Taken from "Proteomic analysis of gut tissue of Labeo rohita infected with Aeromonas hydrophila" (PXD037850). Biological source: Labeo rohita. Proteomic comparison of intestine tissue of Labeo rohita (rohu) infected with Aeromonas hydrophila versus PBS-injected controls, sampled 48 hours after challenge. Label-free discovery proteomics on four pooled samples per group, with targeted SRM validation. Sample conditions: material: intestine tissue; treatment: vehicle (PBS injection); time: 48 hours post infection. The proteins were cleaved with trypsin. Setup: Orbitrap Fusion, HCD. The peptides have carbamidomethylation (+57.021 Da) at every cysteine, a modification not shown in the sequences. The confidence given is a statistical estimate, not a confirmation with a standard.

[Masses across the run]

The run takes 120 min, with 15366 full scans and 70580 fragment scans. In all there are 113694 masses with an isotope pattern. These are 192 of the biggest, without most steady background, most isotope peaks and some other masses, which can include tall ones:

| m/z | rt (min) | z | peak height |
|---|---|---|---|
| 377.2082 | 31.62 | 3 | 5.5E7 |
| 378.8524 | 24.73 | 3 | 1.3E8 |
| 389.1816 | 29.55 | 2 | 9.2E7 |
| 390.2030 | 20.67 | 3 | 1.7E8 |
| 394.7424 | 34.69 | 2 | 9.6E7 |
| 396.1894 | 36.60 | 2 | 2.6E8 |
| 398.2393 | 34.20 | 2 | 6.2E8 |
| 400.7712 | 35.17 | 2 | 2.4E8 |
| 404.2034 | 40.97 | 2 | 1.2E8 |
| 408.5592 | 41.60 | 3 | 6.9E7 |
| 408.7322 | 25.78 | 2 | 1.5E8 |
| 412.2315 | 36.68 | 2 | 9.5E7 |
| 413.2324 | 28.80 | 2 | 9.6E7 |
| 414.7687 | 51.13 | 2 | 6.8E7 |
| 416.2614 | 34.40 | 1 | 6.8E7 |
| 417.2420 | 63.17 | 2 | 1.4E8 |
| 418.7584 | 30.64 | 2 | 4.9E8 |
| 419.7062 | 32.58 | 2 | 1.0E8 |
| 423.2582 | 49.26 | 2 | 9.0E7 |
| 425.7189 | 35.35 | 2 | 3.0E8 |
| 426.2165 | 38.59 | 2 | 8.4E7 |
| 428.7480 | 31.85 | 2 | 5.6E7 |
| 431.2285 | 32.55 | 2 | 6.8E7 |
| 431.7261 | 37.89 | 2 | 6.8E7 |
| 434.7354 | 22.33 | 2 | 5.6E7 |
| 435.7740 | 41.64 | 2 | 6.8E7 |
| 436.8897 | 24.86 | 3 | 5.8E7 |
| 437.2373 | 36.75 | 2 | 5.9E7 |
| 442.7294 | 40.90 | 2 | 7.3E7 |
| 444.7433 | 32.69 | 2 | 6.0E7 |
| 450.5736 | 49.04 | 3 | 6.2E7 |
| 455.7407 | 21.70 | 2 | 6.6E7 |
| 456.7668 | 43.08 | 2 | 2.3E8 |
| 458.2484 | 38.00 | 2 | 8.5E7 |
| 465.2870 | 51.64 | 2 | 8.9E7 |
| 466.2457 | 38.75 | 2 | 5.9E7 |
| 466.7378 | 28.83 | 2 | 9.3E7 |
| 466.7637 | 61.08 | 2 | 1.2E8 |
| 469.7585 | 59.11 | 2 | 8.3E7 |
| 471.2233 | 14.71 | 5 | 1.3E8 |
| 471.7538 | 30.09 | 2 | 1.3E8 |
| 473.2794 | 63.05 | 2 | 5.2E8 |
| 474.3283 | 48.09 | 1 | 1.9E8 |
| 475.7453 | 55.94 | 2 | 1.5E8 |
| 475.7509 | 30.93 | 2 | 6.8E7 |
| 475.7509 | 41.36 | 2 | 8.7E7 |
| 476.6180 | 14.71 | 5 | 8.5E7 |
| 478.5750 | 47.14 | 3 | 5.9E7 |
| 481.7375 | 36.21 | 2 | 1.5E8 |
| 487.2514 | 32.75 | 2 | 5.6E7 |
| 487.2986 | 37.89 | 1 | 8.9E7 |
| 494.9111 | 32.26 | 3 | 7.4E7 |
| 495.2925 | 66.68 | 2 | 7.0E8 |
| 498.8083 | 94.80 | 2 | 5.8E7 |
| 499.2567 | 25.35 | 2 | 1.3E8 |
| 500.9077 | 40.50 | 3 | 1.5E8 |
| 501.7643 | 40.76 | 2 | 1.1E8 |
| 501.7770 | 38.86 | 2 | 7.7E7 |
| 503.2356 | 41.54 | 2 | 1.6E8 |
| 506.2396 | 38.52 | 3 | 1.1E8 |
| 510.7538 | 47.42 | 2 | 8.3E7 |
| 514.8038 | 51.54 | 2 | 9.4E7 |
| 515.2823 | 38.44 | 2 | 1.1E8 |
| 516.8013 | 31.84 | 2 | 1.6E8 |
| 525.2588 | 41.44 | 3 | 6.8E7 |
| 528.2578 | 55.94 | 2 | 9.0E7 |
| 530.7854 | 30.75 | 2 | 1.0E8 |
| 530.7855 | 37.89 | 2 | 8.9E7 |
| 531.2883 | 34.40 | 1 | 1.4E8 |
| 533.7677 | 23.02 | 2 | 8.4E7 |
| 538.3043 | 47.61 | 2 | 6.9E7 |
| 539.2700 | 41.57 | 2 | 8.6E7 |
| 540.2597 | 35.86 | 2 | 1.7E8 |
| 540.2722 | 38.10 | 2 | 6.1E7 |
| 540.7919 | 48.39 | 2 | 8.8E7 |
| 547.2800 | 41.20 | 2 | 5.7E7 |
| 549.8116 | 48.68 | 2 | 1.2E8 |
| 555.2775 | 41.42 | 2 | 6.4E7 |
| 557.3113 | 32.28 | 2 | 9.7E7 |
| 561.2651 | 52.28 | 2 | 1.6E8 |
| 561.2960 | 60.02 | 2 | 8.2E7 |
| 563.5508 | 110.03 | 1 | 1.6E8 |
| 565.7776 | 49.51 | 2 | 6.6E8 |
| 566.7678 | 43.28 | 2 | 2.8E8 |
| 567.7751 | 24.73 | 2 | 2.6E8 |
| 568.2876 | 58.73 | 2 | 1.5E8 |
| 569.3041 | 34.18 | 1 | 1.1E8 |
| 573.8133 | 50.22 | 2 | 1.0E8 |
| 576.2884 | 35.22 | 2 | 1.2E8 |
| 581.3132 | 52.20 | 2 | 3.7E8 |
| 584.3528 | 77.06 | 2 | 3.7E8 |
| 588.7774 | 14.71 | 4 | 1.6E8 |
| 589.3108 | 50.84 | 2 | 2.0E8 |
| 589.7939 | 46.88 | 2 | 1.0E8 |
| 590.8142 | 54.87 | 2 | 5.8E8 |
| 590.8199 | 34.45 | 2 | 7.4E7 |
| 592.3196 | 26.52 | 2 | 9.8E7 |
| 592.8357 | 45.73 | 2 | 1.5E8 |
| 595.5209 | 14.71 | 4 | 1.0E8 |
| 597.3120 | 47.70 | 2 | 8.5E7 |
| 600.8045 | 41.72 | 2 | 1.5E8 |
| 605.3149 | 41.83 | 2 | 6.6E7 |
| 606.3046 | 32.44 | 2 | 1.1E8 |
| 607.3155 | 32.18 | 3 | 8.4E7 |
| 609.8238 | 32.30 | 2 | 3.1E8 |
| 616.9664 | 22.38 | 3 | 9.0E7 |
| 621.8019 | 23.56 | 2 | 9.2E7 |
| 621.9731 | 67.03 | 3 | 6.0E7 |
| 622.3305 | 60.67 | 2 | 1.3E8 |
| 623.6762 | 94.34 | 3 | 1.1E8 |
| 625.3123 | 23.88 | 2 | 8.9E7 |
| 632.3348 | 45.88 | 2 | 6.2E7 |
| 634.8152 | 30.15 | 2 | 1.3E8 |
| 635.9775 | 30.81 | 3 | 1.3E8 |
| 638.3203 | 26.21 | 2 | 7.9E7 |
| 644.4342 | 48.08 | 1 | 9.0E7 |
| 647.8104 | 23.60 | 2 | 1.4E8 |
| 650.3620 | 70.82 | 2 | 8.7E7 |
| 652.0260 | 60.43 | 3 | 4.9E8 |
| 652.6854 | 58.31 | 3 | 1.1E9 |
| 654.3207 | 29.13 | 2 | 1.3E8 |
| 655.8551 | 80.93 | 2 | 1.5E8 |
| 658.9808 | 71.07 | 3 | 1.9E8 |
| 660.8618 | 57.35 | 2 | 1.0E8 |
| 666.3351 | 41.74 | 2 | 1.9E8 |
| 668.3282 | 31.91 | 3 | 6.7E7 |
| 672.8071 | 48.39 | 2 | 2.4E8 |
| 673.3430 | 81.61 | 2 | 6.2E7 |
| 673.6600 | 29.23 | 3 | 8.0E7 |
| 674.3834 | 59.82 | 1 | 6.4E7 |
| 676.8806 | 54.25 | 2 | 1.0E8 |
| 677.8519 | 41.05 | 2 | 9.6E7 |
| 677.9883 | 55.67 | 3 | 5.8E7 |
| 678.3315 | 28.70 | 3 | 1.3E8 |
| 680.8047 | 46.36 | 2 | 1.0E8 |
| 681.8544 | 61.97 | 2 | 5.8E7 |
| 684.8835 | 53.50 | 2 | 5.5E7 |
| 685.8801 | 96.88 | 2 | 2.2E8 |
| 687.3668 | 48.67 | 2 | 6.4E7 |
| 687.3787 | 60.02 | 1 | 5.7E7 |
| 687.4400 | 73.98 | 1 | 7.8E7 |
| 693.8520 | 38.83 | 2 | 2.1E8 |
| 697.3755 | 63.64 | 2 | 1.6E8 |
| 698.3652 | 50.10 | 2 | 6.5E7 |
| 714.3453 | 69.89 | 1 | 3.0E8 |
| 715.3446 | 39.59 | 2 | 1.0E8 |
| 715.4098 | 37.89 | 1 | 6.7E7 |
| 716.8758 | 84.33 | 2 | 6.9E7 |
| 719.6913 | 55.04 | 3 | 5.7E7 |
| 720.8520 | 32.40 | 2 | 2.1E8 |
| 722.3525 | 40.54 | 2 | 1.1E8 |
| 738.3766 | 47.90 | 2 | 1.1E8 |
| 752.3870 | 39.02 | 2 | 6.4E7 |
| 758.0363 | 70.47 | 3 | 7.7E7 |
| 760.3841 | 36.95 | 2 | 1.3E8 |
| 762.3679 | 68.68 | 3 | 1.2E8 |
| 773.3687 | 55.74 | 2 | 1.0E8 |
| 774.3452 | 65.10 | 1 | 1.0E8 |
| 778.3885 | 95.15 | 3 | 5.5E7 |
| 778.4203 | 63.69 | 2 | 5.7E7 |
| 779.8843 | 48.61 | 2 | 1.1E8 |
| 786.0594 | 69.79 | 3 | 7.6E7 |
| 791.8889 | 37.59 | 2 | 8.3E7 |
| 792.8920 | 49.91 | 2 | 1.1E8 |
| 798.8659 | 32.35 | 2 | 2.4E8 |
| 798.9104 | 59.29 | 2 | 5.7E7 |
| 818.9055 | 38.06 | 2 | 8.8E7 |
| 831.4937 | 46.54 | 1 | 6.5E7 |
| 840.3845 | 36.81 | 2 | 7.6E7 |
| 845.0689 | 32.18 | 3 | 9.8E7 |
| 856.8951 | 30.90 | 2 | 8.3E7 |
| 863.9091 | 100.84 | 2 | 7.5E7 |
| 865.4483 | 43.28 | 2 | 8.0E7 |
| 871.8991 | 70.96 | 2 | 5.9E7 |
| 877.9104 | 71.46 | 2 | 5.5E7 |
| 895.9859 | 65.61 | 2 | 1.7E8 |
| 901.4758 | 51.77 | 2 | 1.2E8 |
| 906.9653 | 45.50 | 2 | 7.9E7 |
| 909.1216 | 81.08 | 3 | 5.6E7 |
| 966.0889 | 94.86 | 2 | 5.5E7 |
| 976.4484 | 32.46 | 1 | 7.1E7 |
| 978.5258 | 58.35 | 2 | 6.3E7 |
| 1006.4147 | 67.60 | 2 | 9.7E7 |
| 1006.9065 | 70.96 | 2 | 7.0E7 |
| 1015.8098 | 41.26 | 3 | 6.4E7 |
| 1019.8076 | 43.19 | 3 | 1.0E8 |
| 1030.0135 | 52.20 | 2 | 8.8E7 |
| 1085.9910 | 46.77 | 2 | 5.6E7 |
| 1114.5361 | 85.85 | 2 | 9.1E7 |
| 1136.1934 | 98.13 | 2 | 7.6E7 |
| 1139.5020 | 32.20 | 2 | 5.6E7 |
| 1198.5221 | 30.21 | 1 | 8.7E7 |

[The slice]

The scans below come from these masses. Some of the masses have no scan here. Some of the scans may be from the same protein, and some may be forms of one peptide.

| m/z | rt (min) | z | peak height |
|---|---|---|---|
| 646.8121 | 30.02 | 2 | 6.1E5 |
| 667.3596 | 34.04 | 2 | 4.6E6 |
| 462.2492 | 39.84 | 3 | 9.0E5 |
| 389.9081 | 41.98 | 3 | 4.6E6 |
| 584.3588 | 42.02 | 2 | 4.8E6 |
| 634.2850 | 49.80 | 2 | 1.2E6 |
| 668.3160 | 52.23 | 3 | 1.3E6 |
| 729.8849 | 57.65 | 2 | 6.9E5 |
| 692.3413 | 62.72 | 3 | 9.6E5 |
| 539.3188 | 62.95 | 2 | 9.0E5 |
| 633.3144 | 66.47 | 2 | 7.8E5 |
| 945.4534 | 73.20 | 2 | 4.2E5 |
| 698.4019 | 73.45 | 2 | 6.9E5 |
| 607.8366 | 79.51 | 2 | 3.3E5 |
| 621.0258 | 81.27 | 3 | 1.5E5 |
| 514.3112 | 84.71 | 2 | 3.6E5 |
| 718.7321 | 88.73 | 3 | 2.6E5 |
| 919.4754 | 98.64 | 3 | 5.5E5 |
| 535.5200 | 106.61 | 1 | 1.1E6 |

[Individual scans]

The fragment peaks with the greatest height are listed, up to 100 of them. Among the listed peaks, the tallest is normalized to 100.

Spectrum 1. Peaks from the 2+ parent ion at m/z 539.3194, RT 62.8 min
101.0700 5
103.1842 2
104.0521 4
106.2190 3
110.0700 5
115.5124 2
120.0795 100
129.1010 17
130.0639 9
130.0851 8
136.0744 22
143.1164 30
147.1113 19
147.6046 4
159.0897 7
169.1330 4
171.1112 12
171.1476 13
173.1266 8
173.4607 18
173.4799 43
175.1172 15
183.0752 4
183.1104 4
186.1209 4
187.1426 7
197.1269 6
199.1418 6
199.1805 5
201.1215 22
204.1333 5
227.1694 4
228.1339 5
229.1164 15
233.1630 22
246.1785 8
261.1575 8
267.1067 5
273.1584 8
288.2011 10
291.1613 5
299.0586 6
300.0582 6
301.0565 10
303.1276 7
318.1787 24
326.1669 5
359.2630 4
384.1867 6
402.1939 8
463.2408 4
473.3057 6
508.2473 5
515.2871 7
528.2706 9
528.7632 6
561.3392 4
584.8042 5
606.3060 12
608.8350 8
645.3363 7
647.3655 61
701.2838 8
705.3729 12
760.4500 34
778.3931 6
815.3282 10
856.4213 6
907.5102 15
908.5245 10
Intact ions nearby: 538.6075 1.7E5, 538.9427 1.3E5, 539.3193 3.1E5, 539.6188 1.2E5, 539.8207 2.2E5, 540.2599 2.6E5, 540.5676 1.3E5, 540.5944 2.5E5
Call: GLFLSSGAVVK, 99%
From: Polypyrimidine tract-binding protein 1 (ROHU_033200, A0A498LJP8)
Peak assignments: 120.0795 -> imm(F), 129.1010 -> y1-H2O, 130.0851 -> y1-NH3, 143.1164 -> a2, 147.1113 -> y1, 171.1112 -> b2, 228.1339 -> GAV internal, 246.1785 -> y2, 303.1276 -> SSGA internal, 318.1787 -> b3, 473.3057 -> y5, 647.3655 -> y7, 760.4500 -> y8, 907.5102 -> y9
Further peaks fit a co-eluting peptide: HEATFDNVVSDLSGK, charge 3, m/z 540.26; its peaks: 204.1333 -> y2, 267.1067 -> b2, 291.1613 -> y3, 606.3060 -> y6, 701.2838 -> b6, 705.3729 -> y7, 815.3282 -> b7

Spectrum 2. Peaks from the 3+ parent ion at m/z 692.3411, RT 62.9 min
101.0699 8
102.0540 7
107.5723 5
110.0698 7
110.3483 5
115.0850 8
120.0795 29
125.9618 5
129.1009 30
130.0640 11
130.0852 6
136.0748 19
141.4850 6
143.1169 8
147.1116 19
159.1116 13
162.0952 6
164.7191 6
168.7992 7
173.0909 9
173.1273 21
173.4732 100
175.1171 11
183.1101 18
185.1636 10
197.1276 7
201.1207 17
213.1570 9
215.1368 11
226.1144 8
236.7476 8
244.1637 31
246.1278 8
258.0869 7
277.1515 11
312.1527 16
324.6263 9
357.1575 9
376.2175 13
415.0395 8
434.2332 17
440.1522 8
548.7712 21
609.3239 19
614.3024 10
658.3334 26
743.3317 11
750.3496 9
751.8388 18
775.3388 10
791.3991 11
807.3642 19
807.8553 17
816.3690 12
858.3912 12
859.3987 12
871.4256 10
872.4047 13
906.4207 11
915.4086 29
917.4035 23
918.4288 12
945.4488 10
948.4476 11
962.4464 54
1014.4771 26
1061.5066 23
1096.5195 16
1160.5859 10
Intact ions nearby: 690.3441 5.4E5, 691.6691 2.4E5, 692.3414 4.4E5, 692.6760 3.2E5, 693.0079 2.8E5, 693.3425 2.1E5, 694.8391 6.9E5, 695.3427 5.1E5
Call: GKTEEIPCVVGNEEVWTK, 90%
From: Multifunctional fusion protein (H4Q32_023163, A0ABQ8M9U9)
Peak assignments: 102.0540 -> imm(E), 129.1009 -> y1-H2O, 130.0852 -> y1-NH3, 147.1116 -> y1, 357.1575 -> PCV internal, 434.2332 -> y3, 548.7712 -> b10-NH3++, 658.3334 -> b6, 791.3991 -> y6, 915.4086 -> b8, 945.4488 -> y16++, 962.4464 -> y8, 1014.4771 -> b9, 1061.5066 -> y9, 1096.5195 -> b10-NH3, 1160.5859 -> y10

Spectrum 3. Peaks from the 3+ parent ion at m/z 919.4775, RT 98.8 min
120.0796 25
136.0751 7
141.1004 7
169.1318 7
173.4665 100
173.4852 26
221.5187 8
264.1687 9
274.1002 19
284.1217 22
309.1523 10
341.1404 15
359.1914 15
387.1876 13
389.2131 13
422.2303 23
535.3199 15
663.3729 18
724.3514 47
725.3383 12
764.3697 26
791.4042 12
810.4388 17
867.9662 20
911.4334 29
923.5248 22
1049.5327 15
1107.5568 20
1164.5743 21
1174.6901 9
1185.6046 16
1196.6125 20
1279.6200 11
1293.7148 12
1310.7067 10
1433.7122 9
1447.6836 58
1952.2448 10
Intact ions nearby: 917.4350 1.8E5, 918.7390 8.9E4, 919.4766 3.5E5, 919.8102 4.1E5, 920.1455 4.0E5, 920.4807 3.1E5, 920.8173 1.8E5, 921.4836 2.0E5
Call: ESGLPPNIIQFLPADGPVFGDAVTSSK, 90%
From: Multifunctional fusion protein (H4Q32_023163, A0ABQ8M9U9)
Peak assignments: 120.0796 -> imm(F), 274.1002 -> b3, 284.1217 -> PAD internal, 309.1523 -> PPN internal, 341.1404 -> PADG internal, 359.1914 -> a4, 387.1876 -> b4, 389.2131 -> IQF internal, 535.3199 -> PPNII internal, 663.3729 -> PPNIIQ internal, 724.3514 -> y15++, 764.3697 -> y8, 911.4334 -> y9, 1049.5327 -> b10, 1107.5568 -> y11, 1164.5743 -> y12, 1185.6046 -> y23++, 1196.6125 -> b11, 1279.6200 -> y13, 1447.6836 -> y15

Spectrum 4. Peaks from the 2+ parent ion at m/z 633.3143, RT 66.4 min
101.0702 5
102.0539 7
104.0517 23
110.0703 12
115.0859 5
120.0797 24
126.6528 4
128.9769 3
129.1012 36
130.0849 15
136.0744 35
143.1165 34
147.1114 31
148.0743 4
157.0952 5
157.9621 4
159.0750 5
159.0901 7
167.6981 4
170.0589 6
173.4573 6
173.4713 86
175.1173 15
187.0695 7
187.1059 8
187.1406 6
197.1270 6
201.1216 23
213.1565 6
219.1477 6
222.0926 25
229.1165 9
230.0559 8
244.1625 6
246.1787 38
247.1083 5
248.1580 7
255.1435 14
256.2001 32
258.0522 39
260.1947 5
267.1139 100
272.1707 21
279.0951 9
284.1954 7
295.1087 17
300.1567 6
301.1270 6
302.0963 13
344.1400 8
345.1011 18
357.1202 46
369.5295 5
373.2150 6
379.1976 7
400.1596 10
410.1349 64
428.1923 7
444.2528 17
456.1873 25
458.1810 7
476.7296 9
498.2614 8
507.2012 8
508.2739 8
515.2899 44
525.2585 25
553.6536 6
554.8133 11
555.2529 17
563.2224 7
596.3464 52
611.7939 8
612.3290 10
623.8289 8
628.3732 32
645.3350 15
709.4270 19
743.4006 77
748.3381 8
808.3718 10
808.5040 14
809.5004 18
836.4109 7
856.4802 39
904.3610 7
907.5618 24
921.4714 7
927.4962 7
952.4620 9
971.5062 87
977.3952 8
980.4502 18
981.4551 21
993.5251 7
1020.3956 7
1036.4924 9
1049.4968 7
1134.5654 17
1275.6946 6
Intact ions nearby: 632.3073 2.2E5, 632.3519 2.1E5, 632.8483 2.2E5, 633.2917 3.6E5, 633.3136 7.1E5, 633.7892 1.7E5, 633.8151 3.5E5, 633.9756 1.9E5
Call: MYDIDLAATPR, 99%
From: E3 ubiquitin-ligase TRIM32 (ROHU_015337, A0A498NQ88)
Peak assignments: 104.0517 -> imm(M), 136.0744 -> imm(Y), 175.1173 -> y1, 255.1435 -> y2-NH3, 267.1139 -> a2, 272.1707 -> y2, 295.1087 -> b2, 344.1400 -> DID internal, 373.2150 -> y3, 410.1349 -> b3, 444.2528 -> y4, 498.2614 -> y5-NH3, 507.2012 -> YDID internal, 515.2899 -> y5, 628.3732 -> y6, 743.4006 -> y7, 856.4802 -> y8, 971.5062 -> y9, 1134.5654 -> y10

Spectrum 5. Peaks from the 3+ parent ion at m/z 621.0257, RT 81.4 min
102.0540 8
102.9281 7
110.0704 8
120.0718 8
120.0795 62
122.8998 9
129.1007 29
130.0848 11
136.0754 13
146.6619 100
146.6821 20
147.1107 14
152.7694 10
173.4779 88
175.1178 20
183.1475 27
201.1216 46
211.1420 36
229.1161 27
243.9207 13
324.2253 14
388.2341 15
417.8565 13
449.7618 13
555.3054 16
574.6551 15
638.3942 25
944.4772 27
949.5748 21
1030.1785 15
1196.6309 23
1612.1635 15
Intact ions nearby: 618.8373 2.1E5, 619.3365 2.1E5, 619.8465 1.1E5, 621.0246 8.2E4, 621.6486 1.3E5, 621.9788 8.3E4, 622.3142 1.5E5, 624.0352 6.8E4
Call: EVLPLISCPTLIIHGAK, 90%
From: Valacyclovir hydrolase (ROHU_014572, A0A498NTJ2)
Peak assignments: 102.0540 -> a1, 110.0704 -> imm(H), 129.1007 -> y1-H2O, 130.0848 -> y1-NH3, 147.1107 -> y1, 201.1216 -> a2, 229.1161 -> b2, 324.2253 -> LPL internal, 555.3054 -> y10++, 638.3942 -> y6, 949.5748 -> y9, 1196.6309 -> y11

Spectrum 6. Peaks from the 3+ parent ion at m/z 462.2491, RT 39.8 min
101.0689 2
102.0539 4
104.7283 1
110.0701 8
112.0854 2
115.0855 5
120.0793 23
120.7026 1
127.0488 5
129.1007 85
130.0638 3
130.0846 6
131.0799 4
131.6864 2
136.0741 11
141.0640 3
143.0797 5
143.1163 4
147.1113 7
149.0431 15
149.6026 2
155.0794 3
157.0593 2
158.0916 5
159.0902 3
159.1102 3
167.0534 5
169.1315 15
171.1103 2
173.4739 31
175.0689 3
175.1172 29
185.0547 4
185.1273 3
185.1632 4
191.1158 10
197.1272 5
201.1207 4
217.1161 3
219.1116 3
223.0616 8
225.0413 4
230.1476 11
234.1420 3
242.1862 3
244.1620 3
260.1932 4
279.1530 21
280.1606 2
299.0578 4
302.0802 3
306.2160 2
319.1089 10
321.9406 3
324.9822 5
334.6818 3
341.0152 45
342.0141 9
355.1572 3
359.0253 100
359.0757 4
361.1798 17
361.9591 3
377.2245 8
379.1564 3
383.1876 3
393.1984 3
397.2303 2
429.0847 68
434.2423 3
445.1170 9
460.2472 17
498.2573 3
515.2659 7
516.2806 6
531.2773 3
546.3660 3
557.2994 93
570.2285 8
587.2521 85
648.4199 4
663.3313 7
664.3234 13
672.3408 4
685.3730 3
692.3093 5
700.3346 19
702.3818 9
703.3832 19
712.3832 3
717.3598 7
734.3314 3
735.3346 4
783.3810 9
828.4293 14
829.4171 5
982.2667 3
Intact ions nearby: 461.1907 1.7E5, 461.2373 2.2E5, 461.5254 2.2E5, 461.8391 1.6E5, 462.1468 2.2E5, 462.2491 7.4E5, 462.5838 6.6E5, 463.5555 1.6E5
Call: REWDLKPVADR, 99%
From: Multifunctional fusion protein (H4Q32_023163, A0ABQ8M9U9)
Peak assignments: 102.0539 -> imm(E), 112.0854 -> imm(R-NH3), 158.0916 -> y1-NH3, 159.0902 -> imm(W), 175.1172 -> y1, 279.1530 -> y5++, 361.1798 -> y3, 383.1876 -> PVAD internal, 460.2472 -> y4, 557.2994 -> y5, 570.2285 -> b4-NH3, 587.2521 -> b4, 672.3408 -> a5, 700.3346 -> b5, 828.4293 -> b6

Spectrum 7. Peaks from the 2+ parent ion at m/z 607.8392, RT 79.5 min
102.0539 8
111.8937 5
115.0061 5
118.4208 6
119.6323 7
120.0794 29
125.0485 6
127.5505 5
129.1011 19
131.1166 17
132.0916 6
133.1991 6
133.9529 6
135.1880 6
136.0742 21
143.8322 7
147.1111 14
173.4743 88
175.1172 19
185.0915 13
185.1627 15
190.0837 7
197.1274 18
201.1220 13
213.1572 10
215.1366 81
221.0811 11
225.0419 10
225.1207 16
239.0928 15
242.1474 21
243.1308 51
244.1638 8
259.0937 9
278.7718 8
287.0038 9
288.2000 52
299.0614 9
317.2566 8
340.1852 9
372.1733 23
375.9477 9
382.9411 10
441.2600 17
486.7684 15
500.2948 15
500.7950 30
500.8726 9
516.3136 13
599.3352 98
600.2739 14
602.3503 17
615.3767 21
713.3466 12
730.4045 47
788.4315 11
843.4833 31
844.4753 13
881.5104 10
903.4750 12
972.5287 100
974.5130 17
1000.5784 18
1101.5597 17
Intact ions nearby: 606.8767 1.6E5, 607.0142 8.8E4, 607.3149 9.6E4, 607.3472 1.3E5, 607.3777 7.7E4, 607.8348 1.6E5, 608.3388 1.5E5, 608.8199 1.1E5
Call: LEEIDVLDIR, 90%
From: Galectin-9 (H4Q32_028713, A0ABQ8N1E0)
Peak assignments: 102.0539 -> imm(E), 175.1172 -> y1, 215.1366 -> a2, 225.1207 -> b2-H2O, 243.1308 -> b2, 288.2000 -> y2, 372.1733 -> b3, 486.7684 -> y8++, 516.3136 -> y4, 600.2739 -> b5, 615.3767 -> y5, 730.4045 -> y6, 843.4833 -> y7, 972.5287 -> y8, 1101.5597 -> y9

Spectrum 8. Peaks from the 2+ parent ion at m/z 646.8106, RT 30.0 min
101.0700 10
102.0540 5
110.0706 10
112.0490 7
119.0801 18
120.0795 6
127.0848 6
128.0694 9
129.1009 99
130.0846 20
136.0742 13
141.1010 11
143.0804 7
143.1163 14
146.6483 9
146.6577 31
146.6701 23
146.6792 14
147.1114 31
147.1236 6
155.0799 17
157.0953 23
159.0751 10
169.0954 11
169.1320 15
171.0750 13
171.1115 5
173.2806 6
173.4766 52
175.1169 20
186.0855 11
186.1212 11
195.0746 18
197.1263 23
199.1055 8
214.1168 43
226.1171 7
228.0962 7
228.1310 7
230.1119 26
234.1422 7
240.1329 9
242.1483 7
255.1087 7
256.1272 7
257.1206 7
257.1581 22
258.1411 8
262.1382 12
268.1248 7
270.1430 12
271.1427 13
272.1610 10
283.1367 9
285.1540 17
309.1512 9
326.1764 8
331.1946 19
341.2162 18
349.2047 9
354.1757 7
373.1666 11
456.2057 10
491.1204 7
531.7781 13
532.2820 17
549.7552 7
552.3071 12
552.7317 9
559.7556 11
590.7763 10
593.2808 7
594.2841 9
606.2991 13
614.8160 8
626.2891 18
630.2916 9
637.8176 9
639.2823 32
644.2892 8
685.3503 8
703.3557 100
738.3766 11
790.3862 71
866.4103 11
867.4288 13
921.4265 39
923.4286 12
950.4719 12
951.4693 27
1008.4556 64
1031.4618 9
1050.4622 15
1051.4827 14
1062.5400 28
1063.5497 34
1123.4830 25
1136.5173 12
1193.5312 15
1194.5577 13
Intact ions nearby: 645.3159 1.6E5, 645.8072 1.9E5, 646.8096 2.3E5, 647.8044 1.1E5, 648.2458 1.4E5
Call: VGGASMSPGAETTK, 99%
From: Basement membrane-specific heparan sulfate proteoglycan core-like protein (ROHU_000270, A0A498ME18)
Peak assignments: 102.0540 -> imm(E), 129.1009 -> a2, 130.0846 -> y1-NH3, 147.1114 -> y1, 157.0953 -> b2, 186.0855 -> GGA internal, 186.1212 -> a3, 214.1168 -> b3, 226.1171 -> PGA internal, 257.1581 -> a4, 285.1540 -> b4, 331.1946 -> y3-H2O, 349.2047 -> y3, 354.1757 -> b5-H2O, 456.2057 -> PGAET internal, 559.7556 -> y12-H2O++, 606.2991 -> y6, 685.3503 -> y7-H2O, 703.3557 -> y7, 790.3862 -> y8, 921.4265 -> y9, 1008.4556 -> y10, 1136.5173 -> y12, 1193.5312 -> y13

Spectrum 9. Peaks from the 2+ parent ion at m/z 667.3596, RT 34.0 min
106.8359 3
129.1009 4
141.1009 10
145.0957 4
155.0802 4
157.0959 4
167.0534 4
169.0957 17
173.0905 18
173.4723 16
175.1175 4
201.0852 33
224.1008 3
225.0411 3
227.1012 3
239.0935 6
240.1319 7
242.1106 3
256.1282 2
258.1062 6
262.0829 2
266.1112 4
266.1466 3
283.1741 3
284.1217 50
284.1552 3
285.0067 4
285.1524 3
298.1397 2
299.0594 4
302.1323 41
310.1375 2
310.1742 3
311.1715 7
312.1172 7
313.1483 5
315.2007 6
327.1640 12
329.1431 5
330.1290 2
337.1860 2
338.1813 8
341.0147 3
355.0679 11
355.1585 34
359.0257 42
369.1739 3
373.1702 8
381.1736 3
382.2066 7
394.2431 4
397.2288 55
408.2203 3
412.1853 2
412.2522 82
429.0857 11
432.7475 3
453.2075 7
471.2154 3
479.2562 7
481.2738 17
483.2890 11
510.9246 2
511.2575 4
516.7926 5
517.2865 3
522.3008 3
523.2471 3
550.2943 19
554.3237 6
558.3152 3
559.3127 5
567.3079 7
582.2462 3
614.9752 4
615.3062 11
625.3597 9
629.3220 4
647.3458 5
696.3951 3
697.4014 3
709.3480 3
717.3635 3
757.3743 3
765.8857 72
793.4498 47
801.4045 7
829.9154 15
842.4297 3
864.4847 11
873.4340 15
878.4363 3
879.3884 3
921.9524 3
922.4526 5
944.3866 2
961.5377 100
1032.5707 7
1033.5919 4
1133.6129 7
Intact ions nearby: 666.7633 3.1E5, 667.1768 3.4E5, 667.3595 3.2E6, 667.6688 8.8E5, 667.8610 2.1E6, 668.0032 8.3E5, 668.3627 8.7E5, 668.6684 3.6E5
Call: AETAPAPAAAAPPAK, 99%
From: Histone H1 (ROHU_018001, A0A498N6P7)
Peak assignments: 129.1009 -> y1-H2O, 141.1009 -> AP-CO internal, 169.0957 -> AP internal, 173.0905 -> a2, 201.0852 -> b2, 240.1319 -> APA internal, 266.1466 -> PAP internal, 284.1217 -> b3-H2O, 285.1524 -> AAAA internal, 302.1323 -> b3, 311.1715 -> APAA internal, 315.2007 -> y3, 337.1860 -> APAP internal, 355.1585 -> b4-H2O, 373.1702 -> b4, 382.2066 -> PAAAA internal, 394.2431 -> y4-H2O, 397.2288 -> y9++, 408.2203 -> PAPAA internal, 412.2522 -> y4, 432.7475 -> y10++, 479.2562 -> PAPAAA internal, 481.2738 -> y11++, 483.2890 -> y5, 516.7926 -> y12++, 523.2471 -> b6-H2O, 554.3237 -> y6, 558.3152 -> y13-H2O++, 567.3079 -> y13++, 625.3597 -> y7, 696.3951 -> y8, 709.3480 -> b8, 793.4498 -> y9, 864.4847 -> y10, 922.4526 -> b11, 961.5377 -> y11, 1032.5707 -> y12, 1133.6129 -> y13

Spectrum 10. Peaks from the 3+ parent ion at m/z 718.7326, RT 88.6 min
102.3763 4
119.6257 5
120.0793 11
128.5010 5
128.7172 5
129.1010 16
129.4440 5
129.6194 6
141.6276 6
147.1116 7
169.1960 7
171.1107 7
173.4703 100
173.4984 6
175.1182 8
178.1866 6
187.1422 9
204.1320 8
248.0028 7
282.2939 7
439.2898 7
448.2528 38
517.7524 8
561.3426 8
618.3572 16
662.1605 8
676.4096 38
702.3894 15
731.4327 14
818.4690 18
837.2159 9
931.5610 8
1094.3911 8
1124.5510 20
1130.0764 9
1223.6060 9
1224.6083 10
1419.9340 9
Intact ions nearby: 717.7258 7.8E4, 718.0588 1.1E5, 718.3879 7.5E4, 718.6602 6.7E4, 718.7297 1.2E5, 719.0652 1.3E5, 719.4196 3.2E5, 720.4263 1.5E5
Call: KLPNDINEAEVISLGLPFGK, 90%
From: Polypyrimidine tract-binding protein 1 (ROHU_033200, A0A498LJP8)
Peak assignments: 120.0793 -> imm(F), 129.1010 -> y1-H2O, 147.1116 -> y1, 204.1320 -> y2, 448.2528 -> y4, 561.3426 -> y5, 618.3572 -> y6, 731.4327 -> y7, 818.4690 -> y8, 931.5610 -> y9, 1124.5510 -> b10, 1223.6060 -> b11, 1224.6083 -> b11 13C

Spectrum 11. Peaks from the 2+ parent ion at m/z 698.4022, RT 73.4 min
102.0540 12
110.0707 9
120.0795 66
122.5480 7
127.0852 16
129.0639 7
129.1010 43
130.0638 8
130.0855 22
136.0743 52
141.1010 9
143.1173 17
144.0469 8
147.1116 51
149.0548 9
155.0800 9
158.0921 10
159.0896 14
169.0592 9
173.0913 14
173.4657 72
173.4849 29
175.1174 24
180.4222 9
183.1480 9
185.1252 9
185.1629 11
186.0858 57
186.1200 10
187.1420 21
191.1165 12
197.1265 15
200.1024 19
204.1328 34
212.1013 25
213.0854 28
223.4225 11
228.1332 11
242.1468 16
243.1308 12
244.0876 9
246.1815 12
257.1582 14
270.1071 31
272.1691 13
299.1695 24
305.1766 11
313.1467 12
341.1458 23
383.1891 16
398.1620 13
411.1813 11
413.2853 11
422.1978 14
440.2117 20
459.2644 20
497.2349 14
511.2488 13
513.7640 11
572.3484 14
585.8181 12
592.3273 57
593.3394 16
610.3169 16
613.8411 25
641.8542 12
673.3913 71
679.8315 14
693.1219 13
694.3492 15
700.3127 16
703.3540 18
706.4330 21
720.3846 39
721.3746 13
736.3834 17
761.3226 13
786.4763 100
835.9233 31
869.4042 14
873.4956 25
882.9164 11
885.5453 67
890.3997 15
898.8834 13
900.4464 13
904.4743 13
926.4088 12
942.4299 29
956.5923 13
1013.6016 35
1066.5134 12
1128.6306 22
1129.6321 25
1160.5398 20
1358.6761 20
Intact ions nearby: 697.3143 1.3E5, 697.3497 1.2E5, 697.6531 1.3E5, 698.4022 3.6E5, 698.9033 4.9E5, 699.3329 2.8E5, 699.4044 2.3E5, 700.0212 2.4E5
Call: LGPDGAVLTIANVR, 99%
From: a variant or close relative of Basement membrane-specific heparan sulfate proteoglycan core-like protein (ROHU_000270, A0A498ME18)
Peak assignments: 143.1173 -> a2, 158.0921 -> y1-NH3, 175.1174 -> y1, 228.1332 -> GAV internal, 257.1582 -> y2-NH3, 270.1071 -> GPD internal, 299.1695 -> IAN internal, 341.1458 -> PDGA internal, 383.1891 -> b4, 422.1978 -> b5-H2O, 440.2117 -> b5, 459.2644 -> y4, 511.2488 -> b6, 572.3484 -> y5, 610.3169 -> b7, 641.8542 -> y13++, 673.3913 -> y6, 786.4763 -> y7, 885.5453 -> y8, 956.5923 -> y9, 1013.6016 -> y10, 1128.6306 -> y11, 1129.6321 -> y11 13C

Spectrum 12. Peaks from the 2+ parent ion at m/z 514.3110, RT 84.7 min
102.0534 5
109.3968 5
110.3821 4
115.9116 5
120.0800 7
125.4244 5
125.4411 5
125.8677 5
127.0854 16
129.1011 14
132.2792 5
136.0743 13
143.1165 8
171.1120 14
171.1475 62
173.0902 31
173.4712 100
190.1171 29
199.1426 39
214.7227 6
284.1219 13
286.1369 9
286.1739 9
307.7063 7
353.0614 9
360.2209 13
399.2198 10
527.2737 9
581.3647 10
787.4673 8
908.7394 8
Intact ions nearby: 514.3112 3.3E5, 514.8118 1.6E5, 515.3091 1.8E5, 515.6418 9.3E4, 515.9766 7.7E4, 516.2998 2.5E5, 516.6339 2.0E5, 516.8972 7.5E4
Call: VVVPVSSNVK, 45%
From: Uncharacterized protein (H4Q32_024371, A0ABQ8LYQ3), if the peptide is right
Peak assignments: 129.1011 -> y1-H2O, 171.1475 -> a2, 199.1426 -> b2, 360.2209 -> y3, 581.3647 -> b6

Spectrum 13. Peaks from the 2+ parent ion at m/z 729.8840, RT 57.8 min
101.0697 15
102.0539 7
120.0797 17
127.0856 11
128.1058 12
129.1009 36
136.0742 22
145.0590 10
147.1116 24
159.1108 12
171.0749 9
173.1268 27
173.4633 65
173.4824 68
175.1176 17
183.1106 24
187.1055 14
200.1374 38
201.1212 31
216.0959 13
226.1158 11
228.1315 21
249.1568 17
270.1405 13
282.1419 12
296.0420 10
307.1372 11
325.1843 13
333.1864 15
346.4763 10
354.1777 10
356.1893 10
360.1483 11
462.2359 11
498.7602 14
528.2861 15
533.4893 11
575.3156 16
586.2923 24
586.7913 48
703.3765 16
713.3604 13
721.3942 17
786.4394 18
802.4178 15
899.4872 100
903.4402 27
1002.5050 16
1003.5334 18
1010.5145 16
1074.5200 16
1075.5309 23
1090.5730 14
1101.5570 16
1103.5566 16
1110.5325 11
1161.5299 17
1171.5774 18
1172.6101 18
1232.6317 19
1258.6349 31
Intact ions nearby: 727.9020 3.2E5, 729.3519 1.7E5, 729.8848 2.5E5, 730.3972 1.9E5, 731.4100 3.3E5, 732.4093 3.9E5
Call: VTSGSQPVQLEWK, 99%
From: Basement membrane-specific heparan sulfate proteoglycan core-like protein (ROHU_000270, A0A498ME18)
Peak assignments: 101.0697 -> imm(Q), 102.0539 -> imm(E), 129.1009 -> y1-H2O, 147.1116 -> y1, 173.1268 -> a2, 183.1106 -> b2-H2O, 201.1212 -> b2, 270.1405 -> b3-H2O, 325.1843 -> QPV internal, 333.1864 -> y2, 360.1483 -> SGSQ internal, 462.2359 -> y3, 575.3156 -> y4, 703.3765 -> y5, 899.4872 -> y7, 1010.5145 -> y8-NH3, 1258.6349 -> y11

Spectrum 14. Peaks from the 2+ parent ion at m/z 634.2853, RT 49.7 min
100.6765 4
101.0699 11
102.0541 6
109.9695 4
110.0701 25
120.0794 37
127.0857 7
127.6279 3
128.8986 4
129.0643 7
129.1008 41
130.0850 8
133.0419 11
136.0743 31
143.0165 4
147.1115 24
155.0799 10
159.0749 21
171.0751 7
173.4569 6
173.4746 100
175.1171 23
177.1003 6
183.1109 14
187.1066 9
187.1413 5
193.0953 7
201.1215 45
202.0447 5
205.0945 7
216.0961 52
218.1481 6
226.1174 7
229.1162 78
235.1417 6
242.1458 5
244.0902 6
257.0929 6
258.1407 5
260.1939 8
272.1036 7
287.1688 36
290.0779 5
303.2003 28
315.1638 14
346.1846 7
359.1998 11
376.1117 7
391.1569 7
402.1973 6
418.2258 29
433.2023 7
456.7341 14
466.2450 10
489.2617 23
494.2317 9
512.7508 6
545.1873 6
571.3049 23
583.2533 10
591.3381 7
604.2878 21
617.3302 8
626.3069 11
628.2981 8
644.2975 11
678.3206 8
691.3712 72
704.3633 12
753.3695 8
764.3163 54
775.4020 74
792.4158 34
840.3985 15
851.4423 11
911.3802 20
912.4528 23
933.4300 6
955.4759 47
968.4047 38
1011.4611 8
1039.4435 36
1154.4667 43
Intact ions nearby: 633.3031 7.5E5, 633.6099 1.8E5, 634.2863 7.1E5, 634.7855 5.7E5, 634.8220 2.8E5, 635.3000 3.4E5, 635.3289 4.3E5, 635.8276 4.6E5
Call: IDAGFCDAN[Deamidated]GVK, 99%
From: E3 ubiquitin-ligase TRIM32 (ROHU_015337, A0A498NQ88)
Peak assignments: 120.0794 -> imm(F), 129.1008 -> y1-H2O, 130.0850 -> y1-NH3, 133.0419 -> imm(C(cam)), 147.1115 -> y1, 201.1215 -> a2, 229.1162 -> b2, 244.0902 -> DAG internal, 303.2003 -> y3, 391.1569 -> DAGF internal, 418.2258 -> y4, 489.2617 -> y5, 604.2878 -> y6, 764.3163 -> y7, 911.3802 -> y8, 968.4047 -> y9, 1039.4435 -> y10, 1154.4667 -> y11

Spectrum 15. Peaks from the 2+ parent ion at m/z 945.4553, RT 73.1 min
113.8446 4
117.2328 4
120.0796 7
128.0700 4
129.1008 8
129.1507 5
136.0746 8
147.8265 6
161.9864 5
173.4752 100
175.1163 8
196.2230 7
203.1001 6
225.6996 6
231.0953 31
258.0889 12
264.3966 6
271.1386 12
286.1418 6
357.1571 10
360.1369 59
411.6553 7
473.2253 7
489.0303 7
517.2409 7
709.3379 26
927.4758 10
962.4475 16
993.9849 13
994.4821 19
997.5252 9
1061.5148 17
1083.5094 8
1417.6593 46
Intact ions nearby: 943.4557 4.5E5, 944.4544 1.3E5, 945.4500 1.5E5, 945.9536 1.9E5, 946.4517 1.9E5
Call: TEEIPCVVGNEEVWTK, 90%
From: Multifunctional fusion protein (H4Q32_023163, A0ABQ8M9U9)
Peak assignments: 129.1008 -> y1-H2O, 203.1001 -> a2, 231.0953 -> b2, 258.0889 -> PC internal, 271.1386 -> VGN internal, 357.1571 -> PCV internal, 360.1369 -> b3, 709.3379 -> y12++, 962.4475 -> y8, 1061.5148 -> y9, 1417.6593 -> y12

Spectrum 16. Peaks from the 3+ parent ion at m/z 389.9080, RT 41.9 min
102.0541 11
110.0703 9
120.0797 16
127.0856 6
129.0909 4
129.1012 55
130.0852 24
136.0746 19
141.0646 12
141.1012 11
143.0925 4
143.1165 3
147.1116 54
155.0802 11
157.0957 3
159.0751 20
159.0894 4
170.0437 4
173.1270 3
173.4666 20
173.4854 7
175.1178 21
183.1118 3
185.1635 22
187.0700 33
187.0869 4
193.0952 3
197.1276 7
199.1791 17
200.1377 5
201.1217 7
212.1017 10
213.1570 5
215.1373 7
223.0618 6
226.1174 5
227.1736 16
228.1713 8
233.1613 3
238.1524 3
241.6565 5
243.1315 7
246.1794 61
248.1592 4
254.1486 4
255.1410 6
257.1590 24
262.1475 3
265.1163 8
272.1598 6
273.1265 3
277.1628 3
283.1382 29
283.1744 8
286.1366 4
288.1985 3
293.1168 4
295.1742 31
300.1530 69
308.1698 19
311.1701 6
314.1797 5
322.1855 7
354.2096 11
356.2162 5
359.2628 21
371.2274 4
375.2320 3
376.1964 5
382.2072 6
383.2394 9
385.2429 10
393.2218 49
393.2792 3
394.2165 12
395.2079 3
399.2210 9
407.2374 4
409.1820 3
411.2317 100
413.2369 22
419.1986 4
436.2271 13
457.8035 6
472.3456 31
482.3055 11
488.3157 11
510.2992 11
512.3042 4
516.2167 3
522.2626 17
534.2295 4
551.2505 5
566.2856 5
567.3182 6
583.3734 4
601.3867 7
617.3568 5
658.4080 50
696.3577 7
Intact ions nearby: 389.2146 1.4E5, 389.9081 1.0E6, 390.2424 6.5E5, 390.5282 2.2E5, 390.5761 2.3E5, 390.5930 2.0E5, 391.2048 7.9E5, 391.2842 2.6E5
Call: KAGPGVGELIVK, 99%
From: Histone H1 (ROHU_018001, A0A498N6P7)
Peak assignments: 102.0541 -> imm(E), 120.0797 -> b3-H2O++, 129.1012 -> y1-H2O, 130.0852 -> y1-NH3, 147.1116 -> y1, 183.1118 -> b2-NH3, 200.1377 -> b2, 212.1017 -> GPG internal, 226.1174 -> AGP internal, 246.1794 -> y2, 254.1486 -> PGV internal, 257.1590 -> b3, 283.1382 -> AGPG internal, 286.1366 -> VGE internal, 300.1530 -> GEL internal, 311.1701 -> GPGV internal, 354.2096 -> b4, 356.2162 -> ELI internal, 359.2628 -> y3, 383.2394 -> a5, 393.2218 -> b5-H2O, 399.2210 -> VGEL internal, 411.2317 -> b5, 413.2369 -> GELI internal, 472.3456 -> y4, 482.3055 -> a6, 510.2992 -> b6, 567.3182 -> b7, 583.3734 -> y5-H2O, 601.3867 -> y5, 658.4080 -> y6, 696.3577 -> b8

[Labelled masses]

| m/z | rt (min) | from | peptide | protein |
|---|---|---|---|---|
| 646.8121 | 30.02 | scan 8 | VGGASMSPGAETTK | Basement membrane-specific heparan sulfate proteoglycan core-like protein (A0A498ME18) |
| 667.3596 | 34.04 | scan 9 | AETAPAPAAAAPPAK | Histone H1 (A0A498N6P7) |
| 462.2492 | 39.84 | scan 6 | REWDLKPVADR | Multifunctional fusion protein (A0ABQ8M9U9) |
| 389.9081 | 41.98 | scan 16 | KAGPGVGELIVK | Histone H1 (A0A498N6P7) |
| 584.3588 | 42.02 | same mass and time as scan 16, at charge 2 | KAGPGVGELIVK | Histone H1 (A0A498N6P7) |
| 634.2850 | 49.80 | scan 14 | IDAGFCDAN[Deamidated]GVK | E3 ubiquitin-ligase TRIM32 (A0A498NQ88) |
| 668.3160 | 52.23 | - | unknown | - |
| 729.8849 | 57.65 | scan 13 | VTSGSQPVQLEWK | Basement membrane-specific heparan sulfate proteoglycan core-like protein (A0A498ME18) |
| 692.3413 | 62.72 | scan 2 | GKTEEIPCVVGNEEVWTK | Multifunctional fusion protein (A0ABQ8M9U9) |
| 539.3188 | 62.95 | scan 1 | GLFLSSGAVVK | Polypyrimidine tract-binding protein 1 (A0A498LJP8) |
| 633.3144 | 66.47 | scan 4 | MYDIDLAATPR | E3 ubiquitin-ligase TRIM32 (A0A498NQ88) |
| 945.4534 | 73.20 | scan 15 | TEEIPCVVGNEEVWTK | Multifunctional fusion protein (A0ABQ8M9U9) |
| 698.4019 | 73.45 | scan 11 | LGPDGAVLTIANVR | a variant or close relative of Basement membrane-specific heparan sulfate proteoglycan core-like protein (A0A498ME18) |
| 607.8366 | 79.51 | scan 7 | LEEIDVLDIR | Galectin-9 (A0ABQ8N1E0) |
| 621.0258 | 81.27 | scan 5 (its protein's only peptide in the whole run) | EVLPLISCPTLIIHGAK | Valacyclovir hydrolase (A0A498NTJ2) (rests on one peptide) |
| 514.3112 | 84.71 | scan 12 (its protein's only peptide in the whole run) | VVVPVSSNVK (only a guess) | Uncharacterized protein (A0ABQ8LYQ3), if the peptide is right (rests on one peptide) |
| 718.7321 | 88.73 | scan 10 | KLPNDINEAEVISLGLPFGK | Polypyrimidine tract-binding protein 1 (A0A498LJP8) |
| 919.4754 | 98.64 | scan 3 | ESGLPPNIIQFLPADGPVFGDAVTSSK | Multifunctional fusion protein (A0ABQ8M9U9) |
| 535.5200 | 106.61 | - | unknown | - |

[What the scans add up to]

- Scans 1 and 10: 2 peptides of Polypyrimidine tract-binding protein 1 (ROHU_033200, A0A498LJP8). These scans cover residues 326-345 and 695-705 of its 754 residues.
- Scans 2, 3, 6 and 15: 4 peptides of Multifunctional fusion protein (H4Q32_023163, A0ABQ8M9U9). These scans cover residues 105-122, 160-170 and 297-323 of its 609 residues.
- Scans 4 and 14: 2 peptides of E3 ubiquitin-ligase TRIM32 (ROHU_015337, A0A498NQ88). These scans cover residues 936-946 and 959-970 of its 1007 residues.
- Scans 8, 11 and 13: 3 peptides of Basement membrane-specific heparan sulfate proteoglycan core-like protein (ROHU_000270, A0A498ME18) or of its close relatives.
- Scans 9 and 16: 2 peptides of Histone H1 (ROHU_018001, A0A498N6P7). These scans cover residues 2-16 and 28-39 of its 207 residues.